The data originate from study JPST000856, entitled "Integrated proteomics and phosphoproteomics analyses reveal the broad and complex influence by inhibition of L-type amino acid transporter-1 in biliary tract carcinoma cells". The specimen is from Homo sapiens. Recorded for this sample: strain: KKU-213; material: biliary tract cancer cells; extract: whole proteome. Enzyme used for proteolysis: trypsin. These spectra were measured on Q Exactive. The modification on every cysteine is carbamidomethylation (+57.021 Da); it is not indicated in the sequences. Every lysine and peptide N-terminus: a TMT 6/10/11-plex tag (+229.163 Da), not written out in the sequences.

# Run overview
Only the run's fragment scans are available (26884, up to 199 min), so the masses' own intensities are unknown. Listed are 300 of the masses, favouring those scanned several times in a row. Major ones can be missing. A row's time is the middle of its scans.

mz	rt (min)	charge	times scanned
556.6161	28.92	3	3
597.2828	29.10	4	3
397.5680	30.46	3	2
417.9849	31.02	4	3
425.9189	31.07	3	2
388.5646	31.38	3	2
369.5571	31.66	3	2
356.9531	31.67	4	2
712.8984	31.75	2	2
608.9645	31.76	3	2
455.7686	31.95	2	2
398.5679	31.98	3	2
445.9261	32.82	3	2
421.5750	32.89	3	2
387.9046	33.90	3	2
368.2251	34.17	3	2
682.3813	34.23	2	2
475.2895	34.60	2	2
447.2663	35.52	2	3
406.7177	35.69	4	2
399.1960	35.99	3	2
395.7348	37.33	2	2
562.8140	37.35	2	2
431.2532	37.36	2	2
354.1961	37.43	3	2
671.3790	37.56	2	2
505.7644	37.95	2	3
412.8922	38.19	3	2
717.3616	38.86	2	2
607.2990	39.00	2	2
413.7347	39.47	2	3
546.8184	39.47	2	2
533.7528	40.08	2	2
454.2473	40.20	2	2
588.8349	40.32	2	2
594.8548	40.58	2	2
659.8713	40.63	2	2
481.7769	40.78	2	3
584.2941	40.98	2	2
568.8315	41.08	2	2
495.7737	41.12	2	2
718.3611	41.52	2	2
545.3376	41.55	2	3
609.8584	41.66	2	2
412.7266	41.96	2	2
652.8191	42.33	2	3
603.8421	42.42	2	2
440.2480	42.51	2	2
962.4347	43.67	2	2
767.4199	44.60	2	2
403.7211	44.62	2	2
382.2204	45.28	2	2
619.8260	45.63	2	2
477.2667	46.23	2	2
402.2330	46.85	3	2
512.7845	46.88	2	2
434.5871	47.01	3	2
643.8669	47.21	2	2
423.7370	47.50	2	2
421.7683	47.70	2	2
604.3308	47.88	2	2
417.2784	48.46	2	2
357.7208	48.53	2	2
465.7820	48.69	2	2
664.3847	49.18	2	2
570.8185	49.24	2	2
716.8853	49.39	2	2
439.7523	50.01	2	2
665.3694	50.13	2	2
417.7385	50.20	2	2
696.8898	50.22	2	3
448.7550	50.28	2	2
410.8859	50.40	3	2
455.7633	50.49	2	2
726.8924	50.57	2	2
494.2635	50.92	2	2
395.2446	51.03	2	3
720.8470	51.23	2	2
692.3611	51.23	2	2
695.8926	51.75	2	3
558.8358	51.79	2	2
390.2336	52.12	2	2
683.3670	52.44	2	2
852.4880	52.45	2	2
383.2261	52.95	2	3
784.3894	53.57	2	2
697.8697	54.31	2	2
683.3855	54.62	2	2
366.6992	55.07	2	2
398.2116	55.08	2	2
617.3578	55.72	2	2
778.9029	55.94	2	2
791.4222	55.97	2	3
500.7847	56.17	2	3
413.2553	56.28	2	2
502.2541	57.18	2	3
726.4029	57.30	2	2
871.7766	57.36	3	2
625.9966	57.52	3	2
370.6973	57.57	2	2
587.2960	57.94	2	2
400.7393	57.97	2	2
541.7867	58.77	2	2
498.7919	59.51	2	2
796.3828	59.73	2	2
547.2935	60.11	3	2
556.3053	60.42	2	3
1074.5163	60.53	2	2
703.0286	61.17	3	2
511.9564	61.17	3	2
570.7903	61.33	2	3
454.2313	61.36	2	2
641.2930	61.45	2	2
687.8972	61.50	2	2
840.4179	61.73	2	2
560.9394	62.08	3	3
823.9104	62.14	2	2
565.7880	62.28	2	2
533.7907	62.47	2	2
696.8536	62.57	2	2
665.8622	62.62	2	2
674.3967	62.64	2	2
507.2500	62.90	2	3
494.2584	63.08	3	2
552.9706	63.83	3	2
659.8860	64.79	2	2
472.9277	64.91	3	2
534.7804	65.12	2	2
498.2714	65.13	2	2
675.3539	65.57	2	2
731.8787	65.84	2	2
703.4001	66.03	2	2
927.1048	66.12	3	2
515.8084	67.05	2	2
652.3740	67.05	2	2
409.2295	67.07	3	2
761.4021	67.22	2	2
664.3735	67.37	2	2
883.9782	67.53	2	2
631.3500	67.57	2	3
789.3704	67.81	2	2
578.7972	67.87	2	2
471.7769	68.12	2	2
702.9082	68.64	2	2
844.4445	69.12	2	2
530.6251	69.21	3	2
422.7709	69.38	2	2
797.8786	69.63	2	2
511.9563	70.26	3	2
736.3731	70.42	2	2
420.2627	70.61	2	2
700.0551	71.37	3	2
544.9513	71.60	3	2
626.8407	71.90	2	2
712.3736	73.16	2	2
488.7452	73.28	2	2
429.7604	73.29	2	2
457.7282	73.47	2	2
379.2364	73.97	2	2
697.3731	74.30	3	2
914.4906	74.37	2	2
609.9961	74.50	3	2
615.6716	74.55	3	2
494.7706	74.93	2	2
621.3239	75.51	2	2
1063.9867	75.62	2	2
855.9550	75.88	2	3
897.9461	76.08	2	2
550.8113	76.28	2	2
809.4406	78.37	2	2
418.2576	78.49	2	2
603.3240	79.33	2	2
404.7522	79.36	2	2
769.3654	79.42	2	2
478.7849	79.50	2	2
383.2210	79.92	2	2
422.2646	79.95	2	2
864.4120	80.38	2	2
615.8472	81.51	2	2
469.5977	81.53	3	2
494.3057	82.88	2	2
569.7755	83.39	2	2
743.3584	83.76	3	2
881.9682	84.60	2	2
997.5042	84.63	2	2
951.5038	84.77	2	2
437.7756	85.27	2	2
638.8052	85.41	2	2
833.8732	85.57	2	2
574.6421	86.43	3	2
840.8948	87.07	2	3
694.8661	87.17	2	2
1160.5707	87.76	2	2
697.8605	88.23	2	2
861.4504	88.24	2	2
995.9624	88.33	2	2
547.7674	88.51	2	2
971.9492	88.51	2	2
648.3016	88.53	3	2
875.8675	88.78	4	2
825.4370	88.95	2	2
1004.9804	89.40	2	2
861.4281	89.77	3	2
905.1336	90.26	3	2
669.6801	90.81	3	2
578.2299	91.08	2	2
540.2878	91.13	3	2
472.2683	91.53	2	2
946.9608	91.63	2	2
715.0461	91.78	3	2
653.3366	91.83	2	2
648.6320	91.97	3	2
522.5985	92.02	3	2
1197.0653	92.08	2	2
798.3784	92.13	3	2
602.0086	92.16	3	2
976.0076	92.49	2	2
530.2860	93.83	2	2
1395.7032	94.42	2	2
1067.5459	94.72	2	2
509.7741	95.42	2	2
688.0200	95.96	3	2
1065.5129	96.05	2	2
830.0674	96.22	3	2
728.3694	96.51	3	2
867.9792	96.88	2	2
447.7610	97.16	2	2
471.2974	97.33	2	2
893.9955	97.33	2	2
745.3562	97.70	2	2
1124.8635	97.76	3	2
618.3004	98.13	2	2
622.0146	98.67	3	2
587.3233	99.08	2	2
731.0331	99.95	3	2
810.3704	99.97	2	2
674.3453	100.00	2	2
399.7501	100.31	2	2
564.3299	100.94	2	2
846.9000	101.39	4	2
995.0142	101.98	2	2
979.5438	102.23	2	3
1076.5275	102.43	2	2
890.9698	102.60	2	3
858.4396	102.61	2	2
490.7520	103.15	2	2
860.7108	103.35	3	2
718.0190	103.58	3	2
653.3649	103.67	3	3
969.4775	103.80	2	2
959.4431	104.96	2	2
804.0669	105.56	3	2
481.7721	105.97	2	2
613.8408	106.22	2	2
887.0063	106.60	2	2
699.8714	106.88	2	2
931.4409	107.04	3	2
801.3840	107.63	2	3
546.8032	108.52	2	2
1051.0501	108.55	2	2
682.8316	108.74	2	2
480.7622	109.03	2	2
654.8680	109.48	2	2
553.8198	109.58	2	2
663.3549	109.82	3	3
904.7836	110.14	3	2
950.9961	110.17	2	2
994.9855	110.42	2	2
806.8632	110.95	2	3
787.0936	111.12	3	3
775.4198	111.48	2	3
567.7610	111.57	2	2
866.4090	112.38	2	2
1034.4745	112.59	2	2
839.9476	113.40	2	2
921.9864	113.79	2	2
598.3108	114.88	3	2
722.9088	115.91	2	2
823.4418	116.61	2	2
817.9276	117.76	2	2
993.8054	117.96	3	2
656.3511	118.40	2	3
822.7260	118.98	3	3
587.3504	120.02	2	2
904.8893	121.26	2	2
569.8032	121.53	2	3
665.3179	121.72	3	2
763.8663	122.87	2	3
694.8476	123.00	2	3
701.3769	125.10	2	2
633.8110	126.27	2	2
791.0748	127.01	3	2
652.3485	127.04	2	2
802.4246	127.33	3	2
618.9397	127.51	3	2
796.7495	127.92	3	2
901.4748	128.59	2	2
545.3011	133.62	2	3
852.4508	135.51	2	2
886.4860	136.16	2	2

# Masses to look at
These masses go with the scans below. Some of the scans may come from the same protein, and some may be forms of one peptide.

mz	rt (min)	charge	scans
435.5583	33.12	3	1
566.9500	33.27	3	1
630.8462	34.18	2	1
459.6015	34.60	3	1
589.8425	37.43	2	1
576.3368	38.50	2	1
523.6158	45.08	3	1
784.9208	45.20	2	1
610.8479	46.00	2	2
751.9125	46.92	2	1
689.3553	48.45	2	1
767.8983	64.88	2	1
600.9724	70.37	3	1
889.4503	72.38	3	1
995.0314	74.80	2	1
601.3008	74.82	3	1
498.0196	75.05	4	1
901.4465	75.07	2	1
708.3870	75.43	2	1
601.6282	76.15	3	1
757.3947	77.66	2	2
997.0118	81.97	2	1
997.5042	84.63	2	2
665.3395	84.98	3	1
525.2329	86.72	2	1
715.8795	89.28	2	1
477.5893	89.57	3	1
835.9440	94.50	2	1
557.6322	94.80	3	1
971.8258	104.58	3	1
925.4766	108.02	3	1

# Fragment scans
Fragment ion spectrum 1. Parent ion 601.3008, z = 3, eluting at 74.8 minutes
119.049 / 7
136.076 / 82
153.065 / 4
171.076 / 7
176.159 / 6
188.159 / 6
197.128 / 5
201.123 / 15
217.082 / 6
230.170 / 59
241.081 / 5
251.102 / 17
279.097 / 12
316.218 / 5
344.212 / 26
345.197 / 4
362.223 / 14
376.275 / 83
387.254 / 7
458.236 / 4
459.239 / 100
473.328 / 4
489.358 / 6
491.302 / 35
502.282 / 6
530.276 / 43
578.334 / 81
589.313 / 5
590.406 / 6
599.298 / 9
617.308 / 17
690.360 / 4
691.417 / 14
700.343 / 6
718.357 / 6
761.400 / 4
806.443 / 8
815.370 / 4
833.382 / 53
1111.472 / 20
Assignments:
y1 +K: 376.275
y2 +D: 491.302
y3 +S: 578.334
y4 +L: 691.417
y5 +D: 806.443
b1 +N: 344.212
b2 +N(+0.98): 459.239
b3 +A: 530.276
b4 +S: 617.308
b5 +T: 718.357
b6 +D: 833.382
b8 +YD: 1111.472
b4-H2O: 599.298
b5-H2O: 700.343
b6-H2O: 815.370
a1: 316.218
a3: 502.282
a4: 589.313
a5: 690.360
int LS: 201.123
int TD: 217.082
int DY-CO: 251.102
int DY: 279.097
imm. Y: 136.076
whole tag: 230.170
Match: NN(+0.98)ASTDYDLSDK
How sure: moderate, 75%
Other candidates: N(+0.98)NASTDYDLSDK [very low, 25%]
Too few site-determining ions to place the modification firmly.
From: Large ribosomal subunit protein uL3 (RPL3, P39023)

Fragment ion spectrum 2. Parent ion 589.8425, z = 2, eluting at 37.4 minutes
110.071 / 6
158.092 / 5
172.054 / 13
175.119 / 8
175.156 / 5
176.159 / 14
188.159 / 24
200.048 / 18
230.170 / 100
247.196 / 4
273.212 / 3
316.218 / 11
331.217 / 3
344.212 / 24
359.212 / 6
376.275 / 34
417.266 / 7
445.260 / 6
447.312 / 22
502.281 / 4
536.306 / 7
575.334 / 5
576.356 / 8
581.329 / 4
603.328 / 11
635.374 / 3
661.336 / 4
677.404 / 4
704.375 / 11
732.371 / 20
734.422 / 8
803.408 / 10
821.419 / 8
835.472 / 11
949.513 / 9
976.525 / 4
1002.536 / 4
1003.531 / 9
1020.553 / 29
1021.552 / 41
Assignments:
y1 +K: 376.275
y2 +A: 447.312
y3 +E: 576.356
y4 +T: 677.404
y5 +G: 734.422
y6 +T: 835.472
b1 +N: 344.212
b2 +T: 445.260
b3 +G: 502.281
b4 +T: 603.328
b5 +E: 732.371
b6 +A: 803.408
a1: 316.218
a2: 417.266
a4: 575.334
a5: 704.375
parent-NH3(2+): 581.329
whole tag: 230.170
Match: NTGTEAK
How sure: very high, 99%
Other candidates: nothing close
From: BOS complex subunit NOMO1 (NOMO1, Q15155) (or a close relative)

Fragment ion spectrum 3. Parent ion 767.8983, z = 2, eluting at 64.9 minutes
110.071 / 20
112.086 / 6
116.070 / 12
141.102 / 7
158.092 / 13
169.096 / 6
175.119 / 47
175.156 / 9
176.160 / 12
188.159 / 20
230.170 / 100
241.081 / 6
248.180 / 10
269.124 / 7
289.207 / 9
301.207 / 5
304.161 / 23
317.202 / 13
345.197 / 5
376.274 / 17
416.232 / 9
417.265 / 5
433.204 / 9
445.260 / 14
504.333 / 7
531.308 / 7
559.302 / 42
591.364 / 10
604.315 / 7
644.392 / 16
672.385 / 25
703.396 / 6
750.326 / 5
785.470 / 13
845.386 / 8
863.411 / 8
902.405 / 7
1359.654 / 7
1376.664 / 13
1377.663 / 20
Assignments:
y1 +R: 175.119
y2 +E: 304.161
y3 +E: 433.204
y6 +STE: 750.326
y7 +L: 863.411
b1 +S: 317.202
b2 +Q: 445.260
b3 +N: 559.302
b4 +I: 672.385
b5 +L: 785.470
y1-NH3: 158.092
a1: 289.207
a2: 417.265
a3: 531.308
a4: 644.392
imm. R-NH3: 112.086
whole tag: 230.170
Match: SQNILSTEEER
How sure: very high, 99%
Other candidates: nothing close
From: MFS-type transporter SLC18B1 (SLC18B1, Q6NT16)

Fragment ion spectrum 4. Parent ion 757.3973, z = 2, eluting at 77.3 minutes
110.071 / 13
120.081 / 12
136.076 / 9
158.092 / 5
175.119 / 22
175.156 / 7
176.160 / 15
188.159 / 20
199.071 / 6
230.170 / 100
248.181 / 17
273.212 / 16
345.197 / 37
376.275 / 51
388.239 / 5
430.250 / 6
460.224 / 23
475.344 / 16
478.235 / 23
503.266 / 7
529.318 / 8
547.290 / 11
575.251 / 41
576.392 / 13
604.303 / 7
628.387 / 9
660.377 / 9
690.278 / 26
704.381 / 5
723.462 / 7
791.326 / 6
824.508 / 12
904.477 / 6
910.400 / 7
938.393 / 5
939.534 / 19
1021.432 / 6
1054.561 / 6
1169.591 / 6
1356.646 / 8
Assignments:
y1 +K: 376.275
y2 +V: 475.344
y3 +T: 576.392
y4 +F: 723.462
y5 +T: 824.508
y6 +D: 939.534
y7 +N(+0.98): 1054.561
y8 +D: 1169.591
b1 +N(+0.98): 345.197
b2 +D: 460.224
b3 +N(+0.98): 575.251
b4 +D: 690.278
b5 +T: 791.326
b6 +F: 938.393
b7-H2O: 1021.432
a6: 910.400
imm. F: 120.081
whole tag: 230.170
Match: N(+0.98)DN(+0.98)DTFTVK
How sure: high, 90%
Other candidates: nothing close
From: Filamin-A (FLNA, P21333) (or a close relative)

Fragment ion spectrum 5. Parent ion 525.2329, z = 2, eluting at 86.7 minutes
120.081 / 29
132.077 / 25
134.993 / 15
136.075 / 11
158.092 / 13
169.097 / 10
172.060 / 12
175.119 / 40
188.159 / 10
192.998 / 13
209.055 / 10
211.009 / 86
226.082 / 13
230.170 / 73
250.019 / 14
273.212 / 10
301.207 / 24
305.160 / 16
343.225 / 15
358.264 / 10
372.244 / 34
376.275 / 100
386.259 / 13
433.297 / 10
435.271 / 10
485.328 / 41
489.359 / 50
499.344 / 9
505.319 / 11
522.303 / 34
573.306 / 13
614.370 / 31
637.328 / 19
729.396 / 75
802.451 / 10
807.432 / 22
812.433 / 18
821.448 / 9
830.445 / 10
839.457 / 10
Assignments: nothing assigned
Match: unknown

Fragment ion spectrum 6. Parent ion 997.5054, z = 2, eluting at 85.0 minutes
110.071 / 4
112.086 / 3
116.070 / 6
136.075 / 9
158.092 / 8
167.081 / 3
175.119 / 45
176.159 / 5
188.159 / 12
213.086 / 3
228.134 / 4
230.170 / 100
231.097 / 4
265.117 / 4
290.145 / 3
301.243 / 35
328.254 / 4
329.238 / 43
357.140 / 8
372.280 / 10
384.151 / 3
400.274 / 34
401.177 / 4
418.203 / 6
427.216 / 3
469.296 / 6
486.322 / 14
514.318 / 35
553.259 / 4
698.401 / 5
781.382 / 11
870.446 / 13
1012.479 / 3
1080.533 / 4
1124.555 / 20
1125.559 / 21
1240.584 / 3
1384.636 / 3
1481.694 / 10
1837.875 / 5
Assignments:
y1 +R: 175.119
y2 +D: 290.145
y3 +Q: 418.203
y6 +TYV: 781.382
y9 +LTE: 1124.555
b1 +V: 329.238
b2 +A: 400.274
b3 +N: 514.318
b5 +PS: 698.401
b7 +GN(+0.98): 870.446
y1-NH3: 158.092
y3-NH3: 401.177
a1: 301.243
a2: 372.280
a3: 486.322
int TE-H2O: 213.086
int VQ: 228.134
int TE: 231.097
int TY: 265.117
int PSGN(+0.98): 357.140
imm. R-NH3: 112.086
imm. Y: 136.075
whole tag: 230.170
y9 M+1: 1125.559
Match: VANPSGN(+0.98)LTETYVQDR
How sure: very high, 99%
Other candidates: nothing close
From: Filamin-A (FLNA, P21333)

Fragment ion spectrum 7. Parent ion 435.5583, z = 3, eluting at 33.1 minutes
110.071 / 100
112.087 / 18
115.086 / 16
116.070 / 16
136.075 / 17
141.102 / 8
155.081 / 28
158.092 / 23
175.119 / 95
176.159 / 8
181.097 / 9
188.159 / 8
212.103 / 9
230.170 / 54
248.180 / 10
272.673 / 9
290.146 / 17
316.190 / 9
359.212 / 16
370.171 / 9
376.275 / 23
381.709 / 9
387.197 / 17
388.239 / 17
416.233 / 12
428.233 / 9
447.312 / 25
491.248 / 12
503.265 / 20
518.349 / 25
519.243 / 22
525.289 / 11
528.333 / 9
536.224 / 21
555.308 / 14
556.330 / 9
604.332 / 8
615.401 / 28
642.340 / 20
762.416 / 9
Assignments:
y1 +R: 175.119
y2 +N(+0.98): 290.146
y3 +P: 387.197
y1-NH3: 158.092
y3-NH3: 370.171
b3-NH3: 555.308
b4-NH3: 642.340
imm. R-NH3: 112.087
whole tag: 230.170
Match: RGESMQPN(+0.98)R
How sure: very low, 35%
Other candidates: GRMDTQPDR [very low, 15%]
Different peptides fit this precursor.
From: Eukaryotic translation initiation factor 3 subunit G (EIF3G, O75821), if the peptide is right

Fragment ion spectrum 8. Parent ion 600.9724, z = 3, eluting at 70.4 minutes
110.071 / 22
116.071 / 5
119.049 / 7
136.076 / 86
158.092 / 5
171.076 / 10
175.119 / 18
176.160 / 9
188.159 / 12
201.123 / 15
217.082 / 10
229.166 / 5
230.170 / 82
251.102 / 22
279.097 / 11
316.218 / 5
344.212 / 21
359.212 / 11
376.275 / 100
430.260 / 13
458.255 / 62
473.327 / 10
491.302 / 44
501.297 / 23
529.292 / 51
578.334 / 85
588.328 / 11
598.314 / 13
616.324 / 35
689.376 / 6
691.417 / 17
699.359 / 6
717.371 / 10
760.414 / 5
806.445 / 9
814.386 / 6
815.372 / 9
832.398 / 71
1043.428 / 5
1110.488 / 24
Assignments:
y1 +K: 376.275
y2 +D: 491.302
y3 +S: 578.334
y4 +L: 691.417
y5 +D: 806.445
b1 +N: 344.212
b2 +N: 458.255
b3 +A: 529.292
b4 +S: 616.324
b5 +T: 717.371
b6 +D: 832.398
b8 +YD: 1110.488
b4-H2O: 598.314
b5-H2O: 699.359
b6-H2O: 814.386
b6-NH3: 815.372
a1: 316.218
a2: 430.260
a3: 501.297
a4: 588.328
a5: 689.376
int LS: 201.123
int TD: 217.082
int DY-CO: 251.102
int DY: 279.097
imm. Y: 136.076
whole tag: 230.170
Match: NNASTDYDLSDK
How sure: very high, 99%
Other candidates: nothing close
From: Large ribosomal subunit protein uL3 (RPL3, P39023)

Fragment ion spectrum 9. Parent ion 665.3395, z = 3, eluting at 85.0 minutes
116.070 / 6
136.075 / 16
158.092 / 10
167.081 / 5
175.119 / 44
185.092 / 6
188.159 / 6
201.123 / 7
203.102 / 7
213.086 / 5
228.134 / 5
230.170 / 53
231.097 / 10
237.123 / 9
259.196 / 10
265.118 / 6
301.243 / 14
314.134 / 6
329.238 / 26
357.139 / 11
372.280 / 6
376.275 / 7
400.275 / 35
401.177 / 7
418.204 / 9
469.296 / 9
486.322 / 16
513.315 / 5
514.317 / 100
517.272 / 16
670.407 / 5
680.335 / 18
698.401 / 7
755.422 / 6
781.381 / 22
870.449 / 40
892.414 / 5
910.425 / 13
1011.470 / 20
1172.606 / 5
Same neutral mass as scan 6, at another charge and at about the same time. Shared peaks include that scan's b1, b2, b3, b5, b7, y1, y3 and y6.
Assignments:
y1 +R: 175.119
y3 +QD: 418.204
y4 +V: 517.272
y5 +Y: 680.335
y6 +T: 781.381
y7 +E: 910.425
y8 +T: 1011.470
b1 +V: 329.238
b2 +A: 400.275
b3 +N: 514.317
b5 +PS: 698.401
b6 +G: 755.422
b7 +N(+0.98): 870.449
y1-NH3: 158.092
y3-NH3: 401.177
y7-H2O: 892.414
a1: 301.243
a2: 372.280
a3: 486.322
a5: 670.407
int PS-H2O: 167.081
int PS: 185.092
int TE-CO: 203.102
int TE-H2O: 213.086
int VQ: 228.134
int TE: 231.097
int TY-CO: 237.123
int TY: 265.118
int PSGN(+0.98): 357.139
imm. Y: 136.075
whole tag: 230.170
Match: VANPSGN(+0.98)LTETYVQDR
How sure: very high, 99%
Other candidates: nothing close
From: Filamin-A (FLNA, P21333)

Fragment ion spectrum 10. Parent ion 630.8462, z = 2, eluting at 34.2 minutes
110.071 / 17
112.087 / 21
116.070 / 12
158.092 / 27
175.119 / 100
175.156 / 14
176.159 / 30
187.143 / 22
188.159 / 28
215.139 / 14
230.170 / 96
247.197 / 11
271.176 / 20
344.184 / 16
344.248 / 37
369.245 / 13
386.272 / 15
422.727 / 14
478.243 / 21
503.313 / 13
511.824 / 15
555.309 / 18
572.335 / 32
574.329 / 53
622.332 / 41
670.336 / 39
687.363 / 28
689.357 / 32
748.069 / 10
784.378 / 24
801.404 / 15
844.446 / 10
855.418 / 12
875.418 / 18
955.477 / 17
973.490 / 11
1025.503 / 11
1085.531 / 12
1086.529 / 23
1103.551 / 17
Assignments:
y1 +R: 175.119
y5: 574.329
y6 +D: 689.357
y8 +AD: 875.418
b1 +R: 386.272
b3 +AD: 572.335
b4 +D: 687.363
b4(2+): 344.184
b5 +N: 801.404
b7 +AT: 973.490
y1-NH3: 158.092
y2-NH3: 271.176
b3-NH3: 555.309
b4-NH3: 670.336
b5-NH3: 784.378
b6-NH3: 855.418
b7-H2O: 955.477
b7-H2O(2+): 478.243
parent-NH3(2+): 622.332
int TI-CO: 187.143
int TI: 215.139
imm. R-NH3: 112.087
whole tag: 230.170
Match: RADDNATIR
How sure: very high, 99%
Other candidates: nothing close
From: Eukaryotic translation initiation factor 3 subunit G (EIF3G, O75821)

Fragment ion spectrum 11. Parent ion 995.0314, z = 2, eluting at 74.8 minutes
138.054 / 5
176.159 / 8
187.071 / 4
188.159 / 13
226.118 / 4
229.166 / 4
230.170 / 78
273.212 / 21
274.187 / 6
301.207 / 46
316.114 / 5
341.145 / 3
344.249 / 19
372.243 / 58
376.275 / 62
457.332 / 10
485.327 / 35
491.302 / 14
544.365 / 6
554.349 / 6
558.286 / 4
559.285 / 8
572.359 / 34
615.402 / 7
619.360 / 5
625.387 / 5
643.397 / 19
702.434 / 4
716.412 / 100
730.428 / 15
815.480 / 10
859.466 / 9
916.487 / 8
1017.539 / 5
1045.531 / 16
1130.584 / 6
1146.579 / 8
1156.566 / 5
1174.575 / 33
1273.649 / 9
Assignments:
y1 +K: 376.275
y2 +D: 491.302
y3 +Q: 619.360
y4 +P: 716.412
y5 +V: 815.480
y8 +GEE: 1130.584
b1 +A: 301.207
b2 +A: 372.243
b3 +L: 485.327
b4 +S: 572.359
b5 +A: 643.397
b6 +S: 730.428
b7 +E: 859.466
b8 +G: 916.487
b9 +E: 1045.531
b10 +E: 1174.575
b11 +V: 1273.649
b4-H2O: 554.349
b5-H2O: 625.387
b10-H2O: 1156.566
a1: 273.212
a2: 344.249
a3: 457.332
a4: 544.365
a5: 615.402
a6: 702.434
a9: 1017.539
a10: 1146.579
int EG: 187.071
int PQ: 226.118
int EGE: 316.114
int PQD: 341.145
whole tag: 230.170
Match: AALSASEGEEVPQDK
How sure: very high, 99%
Other candidates: nothing close
From: Apoptosis-inducing factor 1, mitochondrial (AIFM1, O95831)

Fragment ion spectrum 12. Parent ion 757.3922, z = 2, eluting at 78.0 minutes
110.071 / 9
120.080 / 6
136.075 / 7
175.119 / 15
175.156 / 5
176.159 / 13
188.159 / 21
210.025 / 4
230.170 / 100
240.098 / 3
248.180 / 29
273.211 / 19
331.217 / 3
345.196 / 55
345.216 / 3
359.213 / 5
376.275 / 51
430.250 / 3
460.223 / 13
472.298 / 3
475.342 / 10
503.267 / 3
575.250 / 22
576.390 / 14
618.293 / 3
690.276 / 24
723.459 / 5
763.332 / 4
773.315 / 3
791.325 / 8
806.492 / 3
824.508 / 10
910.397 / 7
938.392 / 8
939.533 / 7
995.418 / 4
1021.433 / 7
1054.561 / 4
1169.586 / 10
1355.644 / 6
The same precursor as scan 4. Recurring here: scan 4's y1, y2, y3, y4, y5, y6, y7 and y8.
Assignments:
y1 +K: 376.275
y2 +V: 475.342
y3 +T: 576.390
y4 +F: 723.459
y5 +T: 824.508
y6 +D: 939.533
y7 +N(+0.98): 1054.561
y8 +D: 1169.586
b1 +N(+0.98): 345.196
b2 +D: 460.223
b3 +N(+0.98): 575.250
b4 +D: 690.276
b5 +T: 791.325
b6 +F: 938.392
y5-H2O: 806.492
b5-H2O: 773.315
b7-H2O: 1021.433
a5: 763.332
a6: 910.397
imm. F: 120.080
whole tag: 230.170
Match: N(+0.98)DN(+0.98)DTFTVK
How sure: very high, 99%
Other candidates: nothing close
From: Filamin-A (FLNA, P21333) (or a close relative)

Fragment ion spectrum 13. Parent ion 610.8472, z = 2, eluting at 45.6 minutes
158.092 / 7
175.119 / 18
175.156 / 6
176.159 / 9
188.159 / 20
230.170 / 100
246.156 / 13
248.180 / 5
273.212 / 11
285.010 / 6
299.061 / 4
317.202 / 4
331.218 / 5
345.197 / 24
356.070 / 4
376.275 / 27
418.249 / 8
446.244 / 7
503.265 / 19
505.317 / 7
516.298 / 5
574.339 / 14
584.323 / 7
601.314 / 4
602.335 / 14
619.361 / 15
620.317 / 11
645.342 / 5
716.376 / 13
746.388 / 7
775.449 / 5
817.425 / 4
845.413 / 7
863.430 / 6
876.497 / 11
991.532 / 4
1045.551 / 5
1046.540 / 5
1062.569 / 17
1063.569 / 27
Assignments:
y1 +K: 376.275
y2 +E: 505.317
y3 +N: 619.361
y5 +GV: 775.449
y6 +T: 876.497
b1 +D: 345.197
b2 +T: 446.244
b3 +G: 503.265
b4 +V: 602.335
b5 +N: 716.376
b6 +E: 845.413
b4-H2O: 584.323
a1: 317.202
a2: 418.249
a4: 574.339
a6: 817.425
whole tag: 230.170
Match: DTGVNEK
How sure: very high, 99%
Other candidates: nothing close
From: Pericentriolar material 1 protein (PCM1, Q15154)

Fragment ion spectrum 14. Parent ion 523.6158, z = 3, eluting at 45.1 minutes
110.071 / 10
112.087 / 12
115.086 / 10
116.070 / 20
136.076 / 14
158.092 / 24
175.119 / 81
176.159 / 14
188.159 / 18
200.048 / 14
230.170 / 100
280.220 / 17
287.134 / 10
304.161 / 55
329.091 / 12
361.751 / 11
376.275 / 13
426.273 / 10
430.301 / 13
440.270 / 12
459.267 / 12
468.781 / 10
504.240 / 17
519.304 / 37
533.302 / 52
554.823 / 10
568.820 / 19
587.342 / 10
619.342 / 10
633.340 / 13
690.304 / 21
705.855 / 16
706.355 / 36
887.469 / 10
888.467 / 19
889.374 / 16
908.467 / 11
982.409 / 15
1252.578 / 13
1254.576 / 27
Assignments:
y1 +R: 175.119
y2 +E: 304.161
y4 +AE: 504.240
y6 +GE: 690.304
y8 +YE: 982.409
b3(2+) +KYE: 440.270
b4(2+) +G: 468.781
b5(2+) +E: 533.302
b6(2+) +A: 568.820
b7(2+) +E: 633.340
y1-NH3: 158.092
y2-NH3: 287.134
imm. R-NH3: 112.087
imm. Y: 136.076
whole tag: 230.170
Match: KYEGEAEER
How sure: very high, 99%
Other candidates: nothing close
From: Amphiregulin (AREG, P15514)

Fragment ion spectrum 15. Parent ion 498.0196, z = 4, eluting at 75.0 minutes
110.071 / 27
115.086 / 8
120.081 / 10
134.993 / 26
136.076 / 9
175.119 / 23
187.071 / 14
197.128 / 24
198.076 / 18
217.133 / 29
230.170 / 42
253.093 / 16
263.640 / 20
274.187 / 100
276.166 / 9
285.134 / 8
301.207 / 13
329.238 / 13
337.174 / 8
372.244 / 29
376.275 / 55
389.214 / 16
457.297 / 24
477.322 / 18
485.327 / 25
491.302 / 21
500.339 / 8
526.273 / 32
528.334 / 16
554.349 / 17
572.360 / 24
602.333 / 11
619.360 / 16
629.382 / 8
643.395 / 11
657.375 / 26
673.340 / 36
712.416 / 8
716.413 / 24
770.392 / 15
Same neutral mass as scan 11, in a different charge state and at about the same time. Recurring here: scan 11's b2, b3, b4, b5, y1, y2, y3 and y4.
Assignments:
y1 +K: 376.275
y2 +D: 491.302
y3 +Q: 619.360
y4 +P: 716.413
b1 +A: 301.207
b2 +A: 372.244
b3 +L: 485.327
b4 +S: 572.360
b5 +A: 643.395
y3-NH3: 602.333
b4-H2O: 554.349
b6-H2O: 712.416
whole tag: 230.170
Match: AALSASEGEEVPQDK
How sure: very high, 99%
Other candidates: nothing close
From: Apoptosis-inducing factor 1, mitochondrial (AIFM1, O95831)

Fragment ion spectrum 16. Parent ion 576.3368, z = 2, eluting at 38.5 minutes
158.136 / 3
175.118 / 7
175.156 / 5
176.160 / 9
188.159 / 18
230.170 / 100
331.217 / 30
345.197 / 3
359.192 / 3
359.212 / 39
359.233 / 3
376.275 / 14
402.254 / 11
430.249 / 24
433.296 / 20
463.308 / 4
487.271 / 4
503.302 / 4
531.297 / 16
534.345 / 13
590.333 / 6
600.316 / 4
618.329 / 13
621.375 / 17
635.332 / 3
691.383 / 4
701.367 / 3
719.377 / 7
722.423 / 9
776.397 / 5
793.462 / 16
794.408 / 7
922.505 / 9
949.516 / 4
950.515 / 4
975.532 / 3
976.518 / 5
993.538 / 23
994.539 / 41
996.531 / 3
Assignments:
y1 +K: 376.275
y2 +G: 433.296
y3 +T: 534.345
y4 +S: 621.375
y5 +T: 722.423
y6 +A: 793.462
b1 +E: 359.212
b2 +A: 430.249
b3 +T: 531.297
b4 +S: 618.329
b5 +T: 719.377
b6 +G: 776.397
b4-H2O: 600.316
b5-H2O: 701.367
a1: 331.217
a2: 402.254
a3: 503.302
a4: 590.333
a5: 691.383
whole tag: 230.170
Match: EATSTGK
How sure: very high, 99%
Other candidates: nothing close
From: PAT complex subunit CCDC47 (CCDC47, Q96A33)

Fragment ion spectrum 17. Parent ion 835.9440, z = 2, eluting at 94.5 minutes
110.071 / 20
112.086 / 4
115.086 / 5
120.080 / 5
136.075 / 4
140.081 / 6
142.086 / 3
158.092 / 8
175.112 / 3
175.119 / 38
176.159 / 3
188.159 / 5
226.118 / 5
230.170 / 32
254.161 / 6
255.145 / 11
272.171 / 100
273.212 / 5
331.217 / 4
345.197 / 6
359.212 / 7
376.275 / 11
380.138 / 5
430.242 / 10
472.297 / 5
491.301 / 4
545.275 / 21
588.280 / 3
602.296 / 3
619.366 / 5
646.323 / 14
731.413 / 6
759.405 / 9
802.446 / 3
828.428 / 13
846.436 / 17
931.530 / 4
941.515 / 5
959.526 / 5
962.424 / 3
Assignments:
y1 +R: 175.119
y2 +P: 272.171
b3 +AED: 545.275
b4 +T: 646.323
b5 +I: 759.405
b6 +S: 846.436
b7 +I: 959.526
y1-NH3: 158.092
y2-H2O: 254.161
y2-NH3: 255.145
b6-H2O: 828.428
b7-H2O: 941.515
a1: 273.212
a5: 731.413
a7: 931.530
imm. R-NH3: 112.086
whole tag: 230.170
Match: AEDTISILPDDPR
How sure: very high, 98%
Other candidates: nothing close
From: Protein Churchill (CHURC1, Q8WUH1)

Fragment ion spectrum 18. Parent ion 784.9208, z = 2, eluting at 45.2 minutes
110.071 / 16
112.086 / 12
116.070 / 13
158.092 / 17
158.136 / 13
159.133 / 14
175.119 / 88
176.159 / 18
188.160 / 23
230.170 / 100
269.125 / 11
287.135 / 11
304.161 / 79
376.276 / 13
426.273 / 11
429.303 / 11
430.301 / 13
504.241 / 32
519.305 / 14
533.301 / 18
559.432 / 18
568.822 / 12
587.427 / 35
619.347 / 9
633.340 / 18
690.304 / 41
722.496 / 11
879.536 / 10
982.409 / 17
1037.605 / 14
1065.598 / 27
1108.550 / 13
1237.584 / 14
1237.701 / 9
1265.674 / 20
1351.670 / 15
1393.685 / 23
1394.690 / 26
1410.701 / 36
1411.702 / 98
Same neutral mass as scan 14, in a different charge state and at about the same time. The peaks in common include that scan's b5(2+), b6(2+), b7(2+), y1, y2, y4, y6 and y8.
Assignments:
y1 +R: 175.119
y2 +E: 304.161
y4 +AE: 504.241
y6 +GE: 690.304
y8 +YE: 982.409
b1 +K: 587.427
b3 +YE: 879.536
b5 +GE: 1065.598
b5(2+): 533.301
b6(2+) +A: 568.822
b7 +E: 1265.674
b7(2+): 633.340
y1-NH3: 158.092
y2-NH3: 287.135
a1: 559.432
a2: 722.496
a5: 1037.605
imm. R-NH3: 112.086
whole tag: 230.170
Match: KYEGEAEER
How sure: very high, 99%
Other candidates: nothing close
From: Amphiregulin (AREG, P15514)

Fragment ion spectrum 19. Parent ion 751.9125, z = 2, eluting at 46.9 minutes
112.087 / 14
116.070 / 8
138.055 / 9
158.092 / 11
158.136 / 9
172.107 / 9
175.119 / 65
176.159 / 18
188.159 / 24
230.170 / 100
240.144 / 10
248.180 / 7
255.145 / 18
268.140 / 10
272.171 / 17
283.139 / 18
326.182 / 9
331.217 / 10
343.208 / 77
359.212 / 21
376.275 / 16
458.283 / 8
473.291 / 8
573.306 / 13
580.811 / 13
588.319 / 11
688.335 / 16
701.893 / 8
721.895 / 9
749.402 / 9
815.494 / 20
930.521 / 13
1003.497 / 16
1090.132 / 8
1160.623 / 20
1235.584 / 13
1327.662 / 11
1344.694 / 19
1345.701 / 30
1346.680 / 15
Assignments:
y1 +R: 175.119
y2 +P: 272.171
y3 +A: 343.208
y5 +KD: 815.494
y6 +D: 930.521
b1 +E: 359.212
b2 +V: 458.283
b3 +D: 573.306
b4 +D: 688.335
b6 +KD: 1160.623
b6(2+): 580.811
y1-NH3: 158.092
y2-NH3: 255.145
y3-NH3: 326.182
a1: 331.217
int DK: 473.291
int DDK: 588.319
imm. R-NH3: 112.087
whole tag: 230.170
Match: EVDDKDAPR
How sure: very high, 99%
Other candidates: nothing close
From: Splicing regulatory glutamine/lysine-rich protein 1 (SREK1, Q8WXA9)

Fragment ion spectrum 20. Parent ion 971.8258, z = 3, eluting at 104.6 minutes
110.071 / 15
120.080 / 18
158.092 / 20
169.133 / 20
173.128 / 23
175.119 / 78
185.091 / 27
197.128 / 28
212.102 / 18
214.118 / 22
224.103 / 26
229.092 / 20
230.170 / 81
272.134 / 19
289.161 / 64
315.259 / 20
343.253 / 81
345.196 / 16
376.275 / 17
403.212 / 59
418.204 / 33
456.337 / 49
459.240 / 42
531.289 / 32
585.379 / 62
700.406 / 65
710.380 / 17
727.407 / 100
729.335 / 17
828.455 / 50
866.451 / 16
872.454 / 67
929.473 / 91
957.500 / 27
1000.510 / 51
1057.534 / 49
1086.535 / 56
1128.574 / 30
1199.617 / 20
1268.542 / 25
Assignments:
y1 +R: 175.119
y2 +N: 289.161
y3 +E: 418.204
y4 +I: 531.289
y6 +PV: 727.407
y7 +T: 828.455
y8 +E: 957.500
y9 +E: 1086.535
y10 +L: 1199.617
b1 +I: 343.253
b2 +I: 456.337
b3 +E: 585.379
b4 +D: 700.406
b6 +GD: 872.454
b7 +G: 929.473
b8 +A: 1000.510
b9 +G: 1057.534
b10 +A: 1128.574
y1-NH3: 158.092
y2-NH3: 272.134
y6-NH3: 710.380
a1: 315.259
int PV-CO: 169.133
int PV: 197.128
int VN: 214.118
int NN: 229.092
whole tag: 230.170
Match: IIEDGDGAGAGTTVNNLEETPVIENR
How sure: very high, 99%
Other candidates: nothing close
From: Pericentriolar material 1 protein (PCM1, Q15154)

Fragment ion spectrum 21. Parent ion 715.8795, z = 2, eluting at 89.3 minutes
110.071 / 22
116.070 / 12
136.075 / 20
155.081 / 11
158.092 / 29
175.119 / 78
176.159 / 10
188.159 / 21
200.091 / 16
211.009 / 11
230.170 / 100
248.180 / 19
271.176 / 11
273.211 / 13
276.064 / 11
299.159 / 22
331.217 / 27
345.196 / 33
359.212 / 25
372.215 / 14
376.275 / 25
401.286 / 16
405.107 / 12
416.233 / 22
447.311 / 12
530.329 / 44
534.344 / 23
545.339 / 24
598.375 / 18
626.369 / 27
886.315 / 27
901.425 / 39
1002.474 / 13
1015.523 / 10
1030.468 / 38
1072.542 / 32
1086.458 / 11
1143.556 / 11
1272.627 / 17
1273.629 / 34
Assignments:
y1 +R: 175.119
y3 +LI: 401.286
y4 +E: 530.329
y8: 1015.523
y9 +G: 1072.542
b1 +E: 359.212
b2 +G: 416.233
b4 +PL: 626.369
b6 +CD: 901.425
b7 +E: 1030.468
b8 +L: 1143.556
y1-NH3: 158.092
y2-NH3: 271.176
a1: 331.217
a4: 598.375
a7: 1002.474
int GP: 155.081
int CD: 276.064
int CDE: 405.107
whole tag: 230.170
Match: EGPLCDELIR
How sure: very high, 99%
Other candidates: nothing close
From: 116 kDa U5 small nuclear ribonucleoprotein component (EFTUD2, Q15029)

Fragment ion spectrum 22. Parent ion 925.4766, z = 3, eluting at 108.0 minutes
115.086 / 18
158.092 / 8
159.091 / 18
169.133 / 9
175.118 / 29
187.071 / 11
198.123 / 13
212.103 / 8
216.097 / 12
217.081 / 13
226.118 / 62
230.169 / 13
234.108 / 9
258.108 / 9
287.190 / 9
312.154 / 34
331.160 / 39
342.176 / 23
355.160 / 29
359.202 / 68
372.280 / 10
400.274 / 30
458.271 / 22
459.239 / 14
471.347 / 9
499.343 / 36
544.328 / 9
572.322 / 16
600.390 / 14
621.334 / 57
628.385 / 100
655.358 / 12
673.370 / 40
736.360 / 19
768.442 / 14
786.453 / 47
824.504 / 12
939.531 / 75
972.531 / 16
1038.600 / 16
Assignments:
y1 +R: 175.118
y3 +PS: 359.202
y4 +V: 458.271
y5 +Y: 621.334
y6 +N(+0.98): 736.360
b1 +G: 287.190
b2 +L: 400.274
b3 +V: 499.343
b4 +E: 628.385
b6 +PV: 824.504
b7 +D: 939.531
b8 +V: 1038.600
y1-NH3: 158.092
y3-NH3: 342.176
a2: 372.280
a3: 471.347
a4: 600.390
int AD: 187.071
int PVD: 312.154
int TQT: 331.160
whole tag: 230.169
Match: GLVEPVDVVDNADGTQTVN(+0.98)YVPSR
How sure: high, 95%
Other candidates: nothing close
From: Filamin-A (FLNA, P21333)

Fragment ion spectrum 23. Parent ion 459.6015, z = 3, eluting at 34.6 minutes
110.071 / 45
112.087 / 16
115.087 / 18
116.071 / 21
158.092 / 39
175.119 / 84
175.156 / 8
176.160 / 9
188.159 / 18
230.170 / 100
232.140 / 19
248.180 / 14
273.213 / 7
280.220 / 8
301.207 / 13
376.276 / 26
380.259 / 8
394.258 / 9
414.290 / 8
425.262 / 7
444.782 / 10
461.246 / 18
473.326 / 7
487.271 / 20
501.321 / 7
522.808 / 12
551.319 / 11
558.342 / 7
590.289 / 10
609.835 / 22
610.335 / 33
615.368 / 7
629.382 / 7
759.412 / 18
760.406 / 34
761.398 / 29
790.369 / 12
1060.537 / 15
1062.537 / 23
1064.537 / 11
Assignments:
y1 +R: 175.119
y5: 461.246
y6 +E: 590.289
y8 +AE: 790.369
b3(2+) +KAE: 394.258
b6(2+) +EAG: 522.808
b7(2+) +G: 551.319
y1-NH3: 158.092
imm. R-NH3: 112.087
whole tag: 230.170
Match: KAEEAGGTR
How sure: very high, 99%
Other candidates: nothing close
From: Proline-rich protein 12 (PRR12, Q9ULL5)

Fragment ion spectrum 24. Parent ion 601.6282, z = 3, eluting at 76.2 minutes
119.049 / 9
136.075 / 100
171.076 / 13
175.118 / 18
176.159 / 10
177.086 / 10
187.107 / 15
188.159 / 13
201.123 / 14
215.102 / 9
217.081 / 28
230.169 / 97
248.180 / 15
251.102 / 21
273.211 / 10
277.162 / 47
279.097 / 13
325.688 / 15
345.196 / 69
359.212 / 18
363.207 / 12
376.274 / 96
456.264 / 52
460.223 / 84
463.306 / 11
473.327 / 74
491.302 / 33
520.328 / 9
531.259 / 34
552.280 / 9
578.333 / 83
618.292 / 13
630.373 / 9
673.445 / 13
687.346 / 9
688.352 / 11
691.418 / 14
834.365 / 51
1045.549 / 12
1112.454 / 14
Against scan 8, this peptide measures about 1.97 Da heavier. Shared peaks include that scan's y1, y2, y3 and y4. Shifted by that mass: scan 8's b2 to 460.223, b3 to 531.259, b4 to 618.292, b6 to 834.365, b8 to 1112.454.
Assignments:
y1 +K: 376.274
y2 +D: 491.302
y3 +S: 578.333
y4 +L: 691.418
b1 +N(+0.98): 345.196
b2 +N(+0.98): 460.223
b3 +A: 531.259
b4 +S: 618.292
b6 +TD: 834.365
b8 +YD: 1112.454
int LS: 201.123
int TD: 217.081
int DY-CO: 251.102
int DY: 279.097
imm. Y: 136.075
whole tag: 230.169
Match: N(+0.98)N(+0.98)ASTDYDLSDK
How sure: very high, 99%
Other candidates: nothing close
From: Large ribosomal subunit protein uL3 (RPL3, P39023)

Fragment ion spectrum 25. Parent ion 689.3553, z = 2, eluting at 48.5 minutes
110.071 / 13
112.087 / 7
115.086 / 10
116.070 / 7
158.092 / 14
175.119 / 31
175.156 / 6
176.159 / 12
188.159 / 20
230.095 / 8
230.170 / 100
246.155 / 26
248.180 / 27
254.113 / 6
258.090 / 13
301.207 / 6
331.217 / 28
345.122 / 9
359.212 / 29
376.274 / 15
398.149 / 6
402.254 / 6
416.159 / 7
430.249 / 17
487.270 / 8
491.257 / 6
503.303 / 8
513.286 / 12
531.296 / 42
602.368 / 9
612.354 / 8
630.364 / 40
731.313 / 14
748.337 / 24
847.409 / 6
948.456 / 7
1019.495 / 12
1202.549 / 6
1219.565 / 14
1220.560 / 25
Assignments:
y1 +R: 175.119
y5: 491.257
y7 +PC: 748.337
y8 +V: 847.409
y9 +T: 948.456
y10 +A: 1019.495
b1 +E: 359.212
b2 +A: 430.249
b3 +T: 531.296
b4 +V: 630.364
y1-NH3: 158.092
y7-NH3: 731.313
b3-H2O: 513.286
b4-H2O: 612.354
a1: 331.217
a2: 402.254
a3: 503.303
a4: 602.368
int PC-CO: 230.095
int PC: 258.090
int PCS: 345.122
int PCSA: 416.159
imm. R-NH3: 112.087
whole tag: 230.170
Match: EATVPCSATGR
How sure: very high, 99%
Other candidates: nothing close
From: Inactive tyrosine-protein kinase 7 (PTK7, Q13308)

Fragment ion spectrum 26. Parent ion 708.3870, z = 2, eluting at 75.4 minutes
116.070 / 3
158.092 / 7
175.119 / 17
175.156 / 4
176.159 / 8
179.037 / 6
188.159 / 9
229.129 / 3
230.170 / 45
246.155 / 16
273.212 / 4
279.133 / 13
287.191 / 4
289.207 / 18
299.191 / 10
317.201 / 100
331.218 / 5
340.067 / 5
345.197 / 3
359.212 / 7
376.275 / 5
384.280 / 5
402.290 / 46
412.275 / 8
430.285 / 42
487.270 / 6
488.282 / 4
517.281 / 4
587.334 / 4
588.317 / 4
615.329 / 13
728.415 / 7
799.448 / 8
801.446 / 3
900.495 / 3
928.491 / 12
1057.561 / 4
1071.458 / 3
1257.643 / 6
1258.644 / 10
Assignments:
y1 +R: 175.119
y2 +A: 246.155
y4 +IE: 488.282
y7 +LAE: 801.446
y9 +QQ: 1057.561
b1 +E: 359.212
b2 +Q: 487.270
b3 +Q: 615.329
b4 +L: 728.415
b5 +A: 799.448
b6 +E: 928.491
y1-NH3: 158.092
y2-NH3: 229.129
a1: 331.218
a3: 587.334
a6: 900.495
whole tag: 230.170
Match: EQQLAEIEAR
How sure: very high, 99%
Other candidates: nothing close
From: BOS complex subunit NOMO1 (NOMO1, Q15155) (or a close relative)

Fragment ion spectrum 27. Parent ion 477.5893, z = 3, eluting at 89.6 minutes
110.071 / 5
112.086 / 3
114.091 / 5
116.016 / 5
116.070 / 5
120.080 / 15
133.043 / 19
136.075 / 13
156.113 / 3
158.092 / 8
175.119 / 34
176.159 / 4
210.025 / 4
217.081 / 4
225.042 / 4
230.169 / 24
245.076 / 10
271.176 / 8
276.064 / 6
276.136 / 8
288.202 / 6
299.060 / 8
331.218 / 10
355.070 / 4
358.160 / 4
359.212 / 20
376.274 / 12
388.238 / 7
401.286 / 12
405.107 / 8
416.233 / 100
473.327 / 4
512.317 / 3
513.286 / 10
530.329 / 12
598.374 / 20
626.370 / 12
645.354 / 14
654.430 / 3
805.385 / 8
Same neutral mass as scan 21, in a different charge state and at about the same time. Recurring here: that scan's b1, b2, b4, y1, y3 and y4.
Assignments:
y1 +R: 175.119
y2 +I: 288.202
y3 +L: 401.286
y4 +E: 530.329
y5 +D: 645.354
y6 +C: 805.385
b1 +E: 359.212
b2 +G: 416.233
b3 +P: 513.286
b4 +L: 626.370
y1-NH3: 158.092
y2-NH3: 271.176
y4-H2O: 512.317
a1: 331.218
a2: 388.238
a4: 598.374
int DE-CO: 217.081
int DE: 245.076
int CD: 276.064
int DEL: 358.160
int CDE: 405.107
imm. R-NH3: 112.086
imm. C(cam): 133.043
whole tag: 230.169
Match: EGPLCDELIR
How sure: very high, 99%
Other candidates: nothing close
From: 116 kDa U5 small nuclear ribonucleoprotein component (EFTUD2, Q15029)

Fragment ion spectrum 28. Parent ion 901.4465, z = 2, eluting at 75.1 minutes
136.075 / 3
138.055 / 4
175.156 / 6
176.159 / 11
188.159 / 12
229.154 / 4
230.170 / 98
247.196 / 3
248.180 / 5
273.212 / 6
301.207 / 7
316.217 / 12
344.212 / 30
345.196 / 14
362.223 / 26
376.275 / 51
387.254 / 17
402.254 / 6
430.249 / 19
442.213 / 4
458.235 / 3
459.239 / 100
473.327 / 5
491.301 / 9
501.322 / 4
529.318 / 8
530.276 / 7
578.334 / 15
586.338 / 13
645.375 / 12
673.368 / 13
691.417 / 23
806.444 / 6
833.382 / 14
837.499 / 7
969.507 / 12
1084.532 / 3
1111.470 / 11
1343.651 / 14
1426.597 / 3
Relative to scan 24, this peptide measures about 0.98 Da lighter. Shared peaks include that scan's y1, y2, y3 and y4. Moved by the same mass: scan 24's b1 to 344.212, b2 to 459.239, b3 to 530.276, b6 to 833.382, b8 to 1111.470.
Assignments:
y1 +K: 376.275
y2 +D: 491.301
y3 +S: 578.334
y4 +L: 691.417
y5 +D: 806.444
y6 +Y: 969.507
y7 +D: 1084.532
y10 +AST: 1343.651
b1 +N: 344.212
b2 +N(+0.98): 459.239
b3 +A: 530.276
b6 +STD: 833.382
b8 +YD: 1111.470
b2-NH3: 442.213
a1: 316.217
imm. Y: 136.075
whole tag: 230.170
Match: NN(+0.98)ASTDYDLSDK
How sure: high, 90%
Other candidates: N(+0.98)NASTDYDLSDK [very low, 10%]
Too few site-determining ions to place the modification firmly.
From: Large ribosomal subunit protein uL3 (RPL3, P39023)

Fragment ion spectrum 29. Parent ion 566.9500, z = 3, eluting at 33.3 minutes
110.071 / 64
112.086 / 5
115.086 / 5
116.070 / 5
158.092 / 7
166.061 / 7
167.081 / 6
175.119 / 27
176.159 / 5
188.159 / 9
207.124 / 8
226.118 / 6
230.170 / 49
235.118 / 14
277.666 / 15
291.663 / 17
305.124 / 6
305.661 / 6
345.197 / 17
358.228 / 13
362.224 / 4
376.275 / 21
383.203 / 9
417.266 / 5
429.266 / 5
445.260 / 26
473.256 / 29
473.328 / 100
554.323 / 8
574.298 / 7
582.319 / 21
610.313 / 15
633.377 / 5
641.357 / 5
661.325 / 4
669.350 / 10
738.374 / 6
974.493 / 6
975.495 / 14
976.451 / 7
Assignments:
y1 +R: 175.119
y5: 574.298
y6 +S: 661.325
y9 +NNS: 976.451
b1 +D: 345.197
b2 +Q: 473.256
b3 +H: 610.313
b3(2+): 305.661
y1-NH3: 158.092
y3-NH3: 383.203
a2: 445.260
a3: 582.319
imm. H: 110.071
imm. R-NH3: 112.086
whole tag: 230.170
Match: DQHLNNSSSSPQR
How sure: very high, 99%
Other candidates: nothing close
From: Pericentriolar material 1 protein (PCM1, Q15154)

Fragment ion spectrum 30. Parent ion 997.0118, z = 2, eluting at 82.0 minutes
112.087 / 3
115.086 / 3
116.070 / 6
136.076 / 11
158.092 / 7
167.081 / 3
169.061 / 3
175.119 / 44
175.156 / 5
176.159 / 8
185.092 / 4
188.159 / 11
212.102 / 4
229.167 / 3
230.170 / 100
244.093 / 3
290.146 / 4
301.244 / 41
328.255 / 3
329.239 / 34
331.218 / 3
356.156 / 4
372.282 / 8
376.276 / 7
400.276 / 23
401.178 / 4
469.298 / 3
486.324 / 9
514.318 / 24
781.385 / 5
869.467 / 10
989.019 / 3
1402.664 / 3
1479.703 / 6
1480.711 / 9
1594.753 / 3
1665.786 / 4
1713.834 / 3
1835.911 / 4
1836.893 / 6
Compared with scan 6, this peptide measures about 0.99 Da lighter. Shared peaks include that scan's b1, b2, b3, y1, y2 and y6. Moved by the same mass: that scan's b7 to 869.467.
Assignments:
y1 +R: 175.119
y2 +D: 290.146
y6: 781.385
y13: 1479.703
b1 +V: 329.239
b2 +A: 400.276
b3 +N: 514.318
b7: 869.467
y1-NH3: 158.092
y3-NH3: 401.178
a1: 301.244
a2: 372.282
a3: 486.324
int PS-H2O: 167.081
int PS: 185.092
int NP: 212.102
int QD: 244.093
int NPSG: 356.156
imm. R-NH3: 112.087
imm. Y: 136.076
whole tag: 230.170
y13 M+1: 1480.711
Match: VANPSGNLTETYVQDR
How sure: high, 90%
Other candidates: nothing close
From: Filamin-A (FLNA, P21333)

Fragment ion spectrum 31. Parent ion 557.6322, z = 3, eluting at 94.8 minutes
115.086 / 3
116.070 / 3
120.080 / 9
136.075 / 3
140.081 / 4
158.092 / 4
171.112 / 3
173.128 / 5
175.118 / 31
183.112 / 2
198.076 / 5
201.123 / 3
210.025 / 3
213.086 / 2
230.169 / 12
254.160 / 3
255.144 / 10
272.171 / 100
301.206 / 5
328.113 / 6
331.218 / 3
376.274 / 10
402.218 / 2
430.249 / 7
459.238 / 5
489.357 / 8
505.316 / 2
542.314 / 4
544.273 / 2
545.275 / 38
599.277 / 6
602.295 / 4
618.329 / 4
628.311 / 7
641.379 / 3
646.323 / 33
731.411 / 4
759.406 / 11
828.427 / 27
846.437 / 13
The same neutral mass as scan 17, at another charge and at about the same time. Shared peaks include scan 17's b3, b4, b5, b6, y1 and y2.
Assignments:
y1 +R: 175.118
y2 +P: 272.171
y5 +PDD: 599.277
b1 +A: 301.206
b2 +E: 430.249
b3 +D: 545.275
b4 +T: 646.323
b5 +I: 759.406
b6 +S: 846.437
y1-NH3: 158.092
y2-H2O: 254.160
y2-NH3: 255.144
b4-H2O: 628.311
b6-H2O: 828.427
a4: 618.329
a5: 731.411
int IS-CO: 173.128
int IS-H2O: 183.112
int IS: 201.123
int PD: 213.086
int PDD: 328.113
whole tag: 230.169
Match: AEDTISILPDDPR
How sure: very high, 99%
Other candidates: nothing close
From: Protein Churchill (CHURC1, Q8WUH1)

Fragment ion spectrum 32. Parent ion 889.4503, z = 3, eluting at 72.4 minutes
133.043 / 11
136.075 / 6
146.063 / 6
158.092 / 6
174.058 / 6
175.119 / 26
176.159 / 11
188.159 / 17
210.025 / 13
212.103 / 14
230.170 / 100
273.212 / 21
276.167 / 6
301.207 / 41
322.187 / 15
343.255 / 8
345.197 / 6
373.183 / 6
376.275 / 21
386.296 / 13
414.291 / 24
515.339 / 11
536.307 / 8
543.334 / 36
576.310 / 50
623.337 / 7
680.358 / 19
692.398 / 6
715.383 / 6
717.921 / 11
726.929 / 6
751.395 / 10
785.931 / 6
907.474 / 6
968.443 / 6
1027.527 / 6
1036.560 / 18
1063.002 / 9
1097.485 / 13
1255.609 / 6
Assignments:
y1 +R: 175.119
y2 +T: 276.167
y5 +SVN: 576.310
y8 +NYN(+0.98): 968.443
y9 +E: 1097.485
b1 +A: 301.207
b2 +I: 414.291
b3 +E: 543.334
b8(2+): 692.398
y1-NH3: 158.092
y3-NH3: 373.183
a1: 273.212
a2: 386.296
a3: 515.339
imm. Y: 136.075
whole tag: 230.170
Match: AIEPQKEEADENYN(+0.98)SVNTR
How sure: high, 90%
Other candidates: AIEPQKEEADEN(+0.98)YNSVNTR [very low, 10%]
Too few site-determining ions to place the modification firmly.
From: Syntaxin-4 (STX4, Q12846)

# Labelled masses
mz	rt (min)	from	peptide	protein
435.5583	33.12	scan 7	RGESMQPN(+0.98)R (only a guess)	EIF3G, if the peptide is right
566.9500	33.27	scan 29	DQHLNNSSSSPQR	PCM1
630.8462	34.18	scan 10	RADDNATIR	EIF3G
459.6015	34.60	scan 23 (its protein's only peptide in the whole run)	KAEEAGGTR	PRR12 (rests on one peptide)
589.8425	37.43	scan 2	NTGTEAK	NOMO1 (or a close relative)
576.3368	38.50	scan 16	EATSTGK	CCDC47
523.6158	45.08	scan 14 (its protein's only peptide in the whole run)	KYEGEAEER	AREG (rests on one peptide)
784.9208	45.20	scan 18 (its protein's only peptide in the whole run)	KYEGEAEER	AREG (rests on one peptide)
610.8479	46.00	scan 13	DTGVNEK	PCM1
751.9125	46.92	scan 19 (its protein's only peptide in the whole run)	EVDDKDAPR	SREK1 (rests on one peptide)
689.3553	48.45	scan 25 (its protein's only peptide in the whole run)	EATVPCSATGR	PTK7 (rests on one peptide)
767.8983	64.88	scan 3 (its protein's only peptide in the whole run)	SQNILSTEEER	SLC18B1 (rests on one peptide)
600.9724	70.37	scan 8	NNASTDYDLSDK	RPL3
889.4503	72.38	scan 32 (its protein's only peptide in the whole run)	AIEPQKEEADENYN(+0.98)SVNTR (site uncertain)	STX4 (rests on one peptide)
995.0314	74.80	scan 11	AALSASEGEEVPQDK	AIFM1
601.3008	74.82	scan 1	NN(+0.98)ASTDYDLSDK (site uncertain)	RPL3
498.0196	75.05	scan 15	AALSASEGEEVPQDK	AIFM1
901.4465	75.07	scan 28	NN(+0.98)ASTDYDLSDK (site uncertain)	RPL3
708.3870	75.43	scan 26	EQQLAEIEAR	NOMO1 (or a close relative)
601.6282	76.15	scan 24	N(+0.98)N(+0.98)ASTDYDLSDK	RPL3
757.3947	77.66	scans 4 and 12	N(+0.98)DN(+0.98)DTFTVK	FLNA (or a close relative)
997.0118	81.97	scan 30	VANPSGNLTETYVQDR	FLNA
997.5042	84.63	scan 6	VANPSGN(+0.98)LTETYVQDR	FLNA
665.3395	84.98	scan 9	VANPSGN(+0.98)LTETYVQDR	FLNA
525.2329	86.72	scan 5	unlabelled	-
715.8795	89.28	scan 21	EGPLCDELIR	EFTUD2
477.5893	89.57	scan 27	EGPLCDELIR	EFTUD2
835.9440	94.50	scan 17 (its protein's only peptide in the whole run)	AEDTISILPDDPR	CHURC1 (rests on one peptide)
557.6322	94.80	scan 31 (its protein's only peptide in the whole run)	AEDTISILPDDPR	CHURC1 (rests on one peptide)
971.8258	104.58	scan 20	IIEDGDGAGAGTTVNNLEETPVIENR	PCM1
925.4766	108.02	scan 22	GLVEPVDVVDNADGTQTVN(+0.98)YVPSR	FLNA

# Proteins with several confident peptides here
- Scans 2 and 26: 2 peptides of BOS complex subunit NOMO1 (NOMO1, Q15155). These scans cover residues 153-159 and 708-717 of its 1222 residues. Each could also come from a close relative.
- Scans 4, 6, 9, 12, 22 and 30: 3 peptides of Filamin-A (FLNA, P21333). These scans cover residues 829-837, 1297-1312 and 1492-1515 of its 2647 residues. 1 of the peptides could also come from a close relative.
- Scans 13, 20 and 29: 3 peptides of Pericentriolar material 1 protein (PCM1, Q15154). These scans cover residues 422-434, 723-729 and 1546-1571 of its 2024 residues.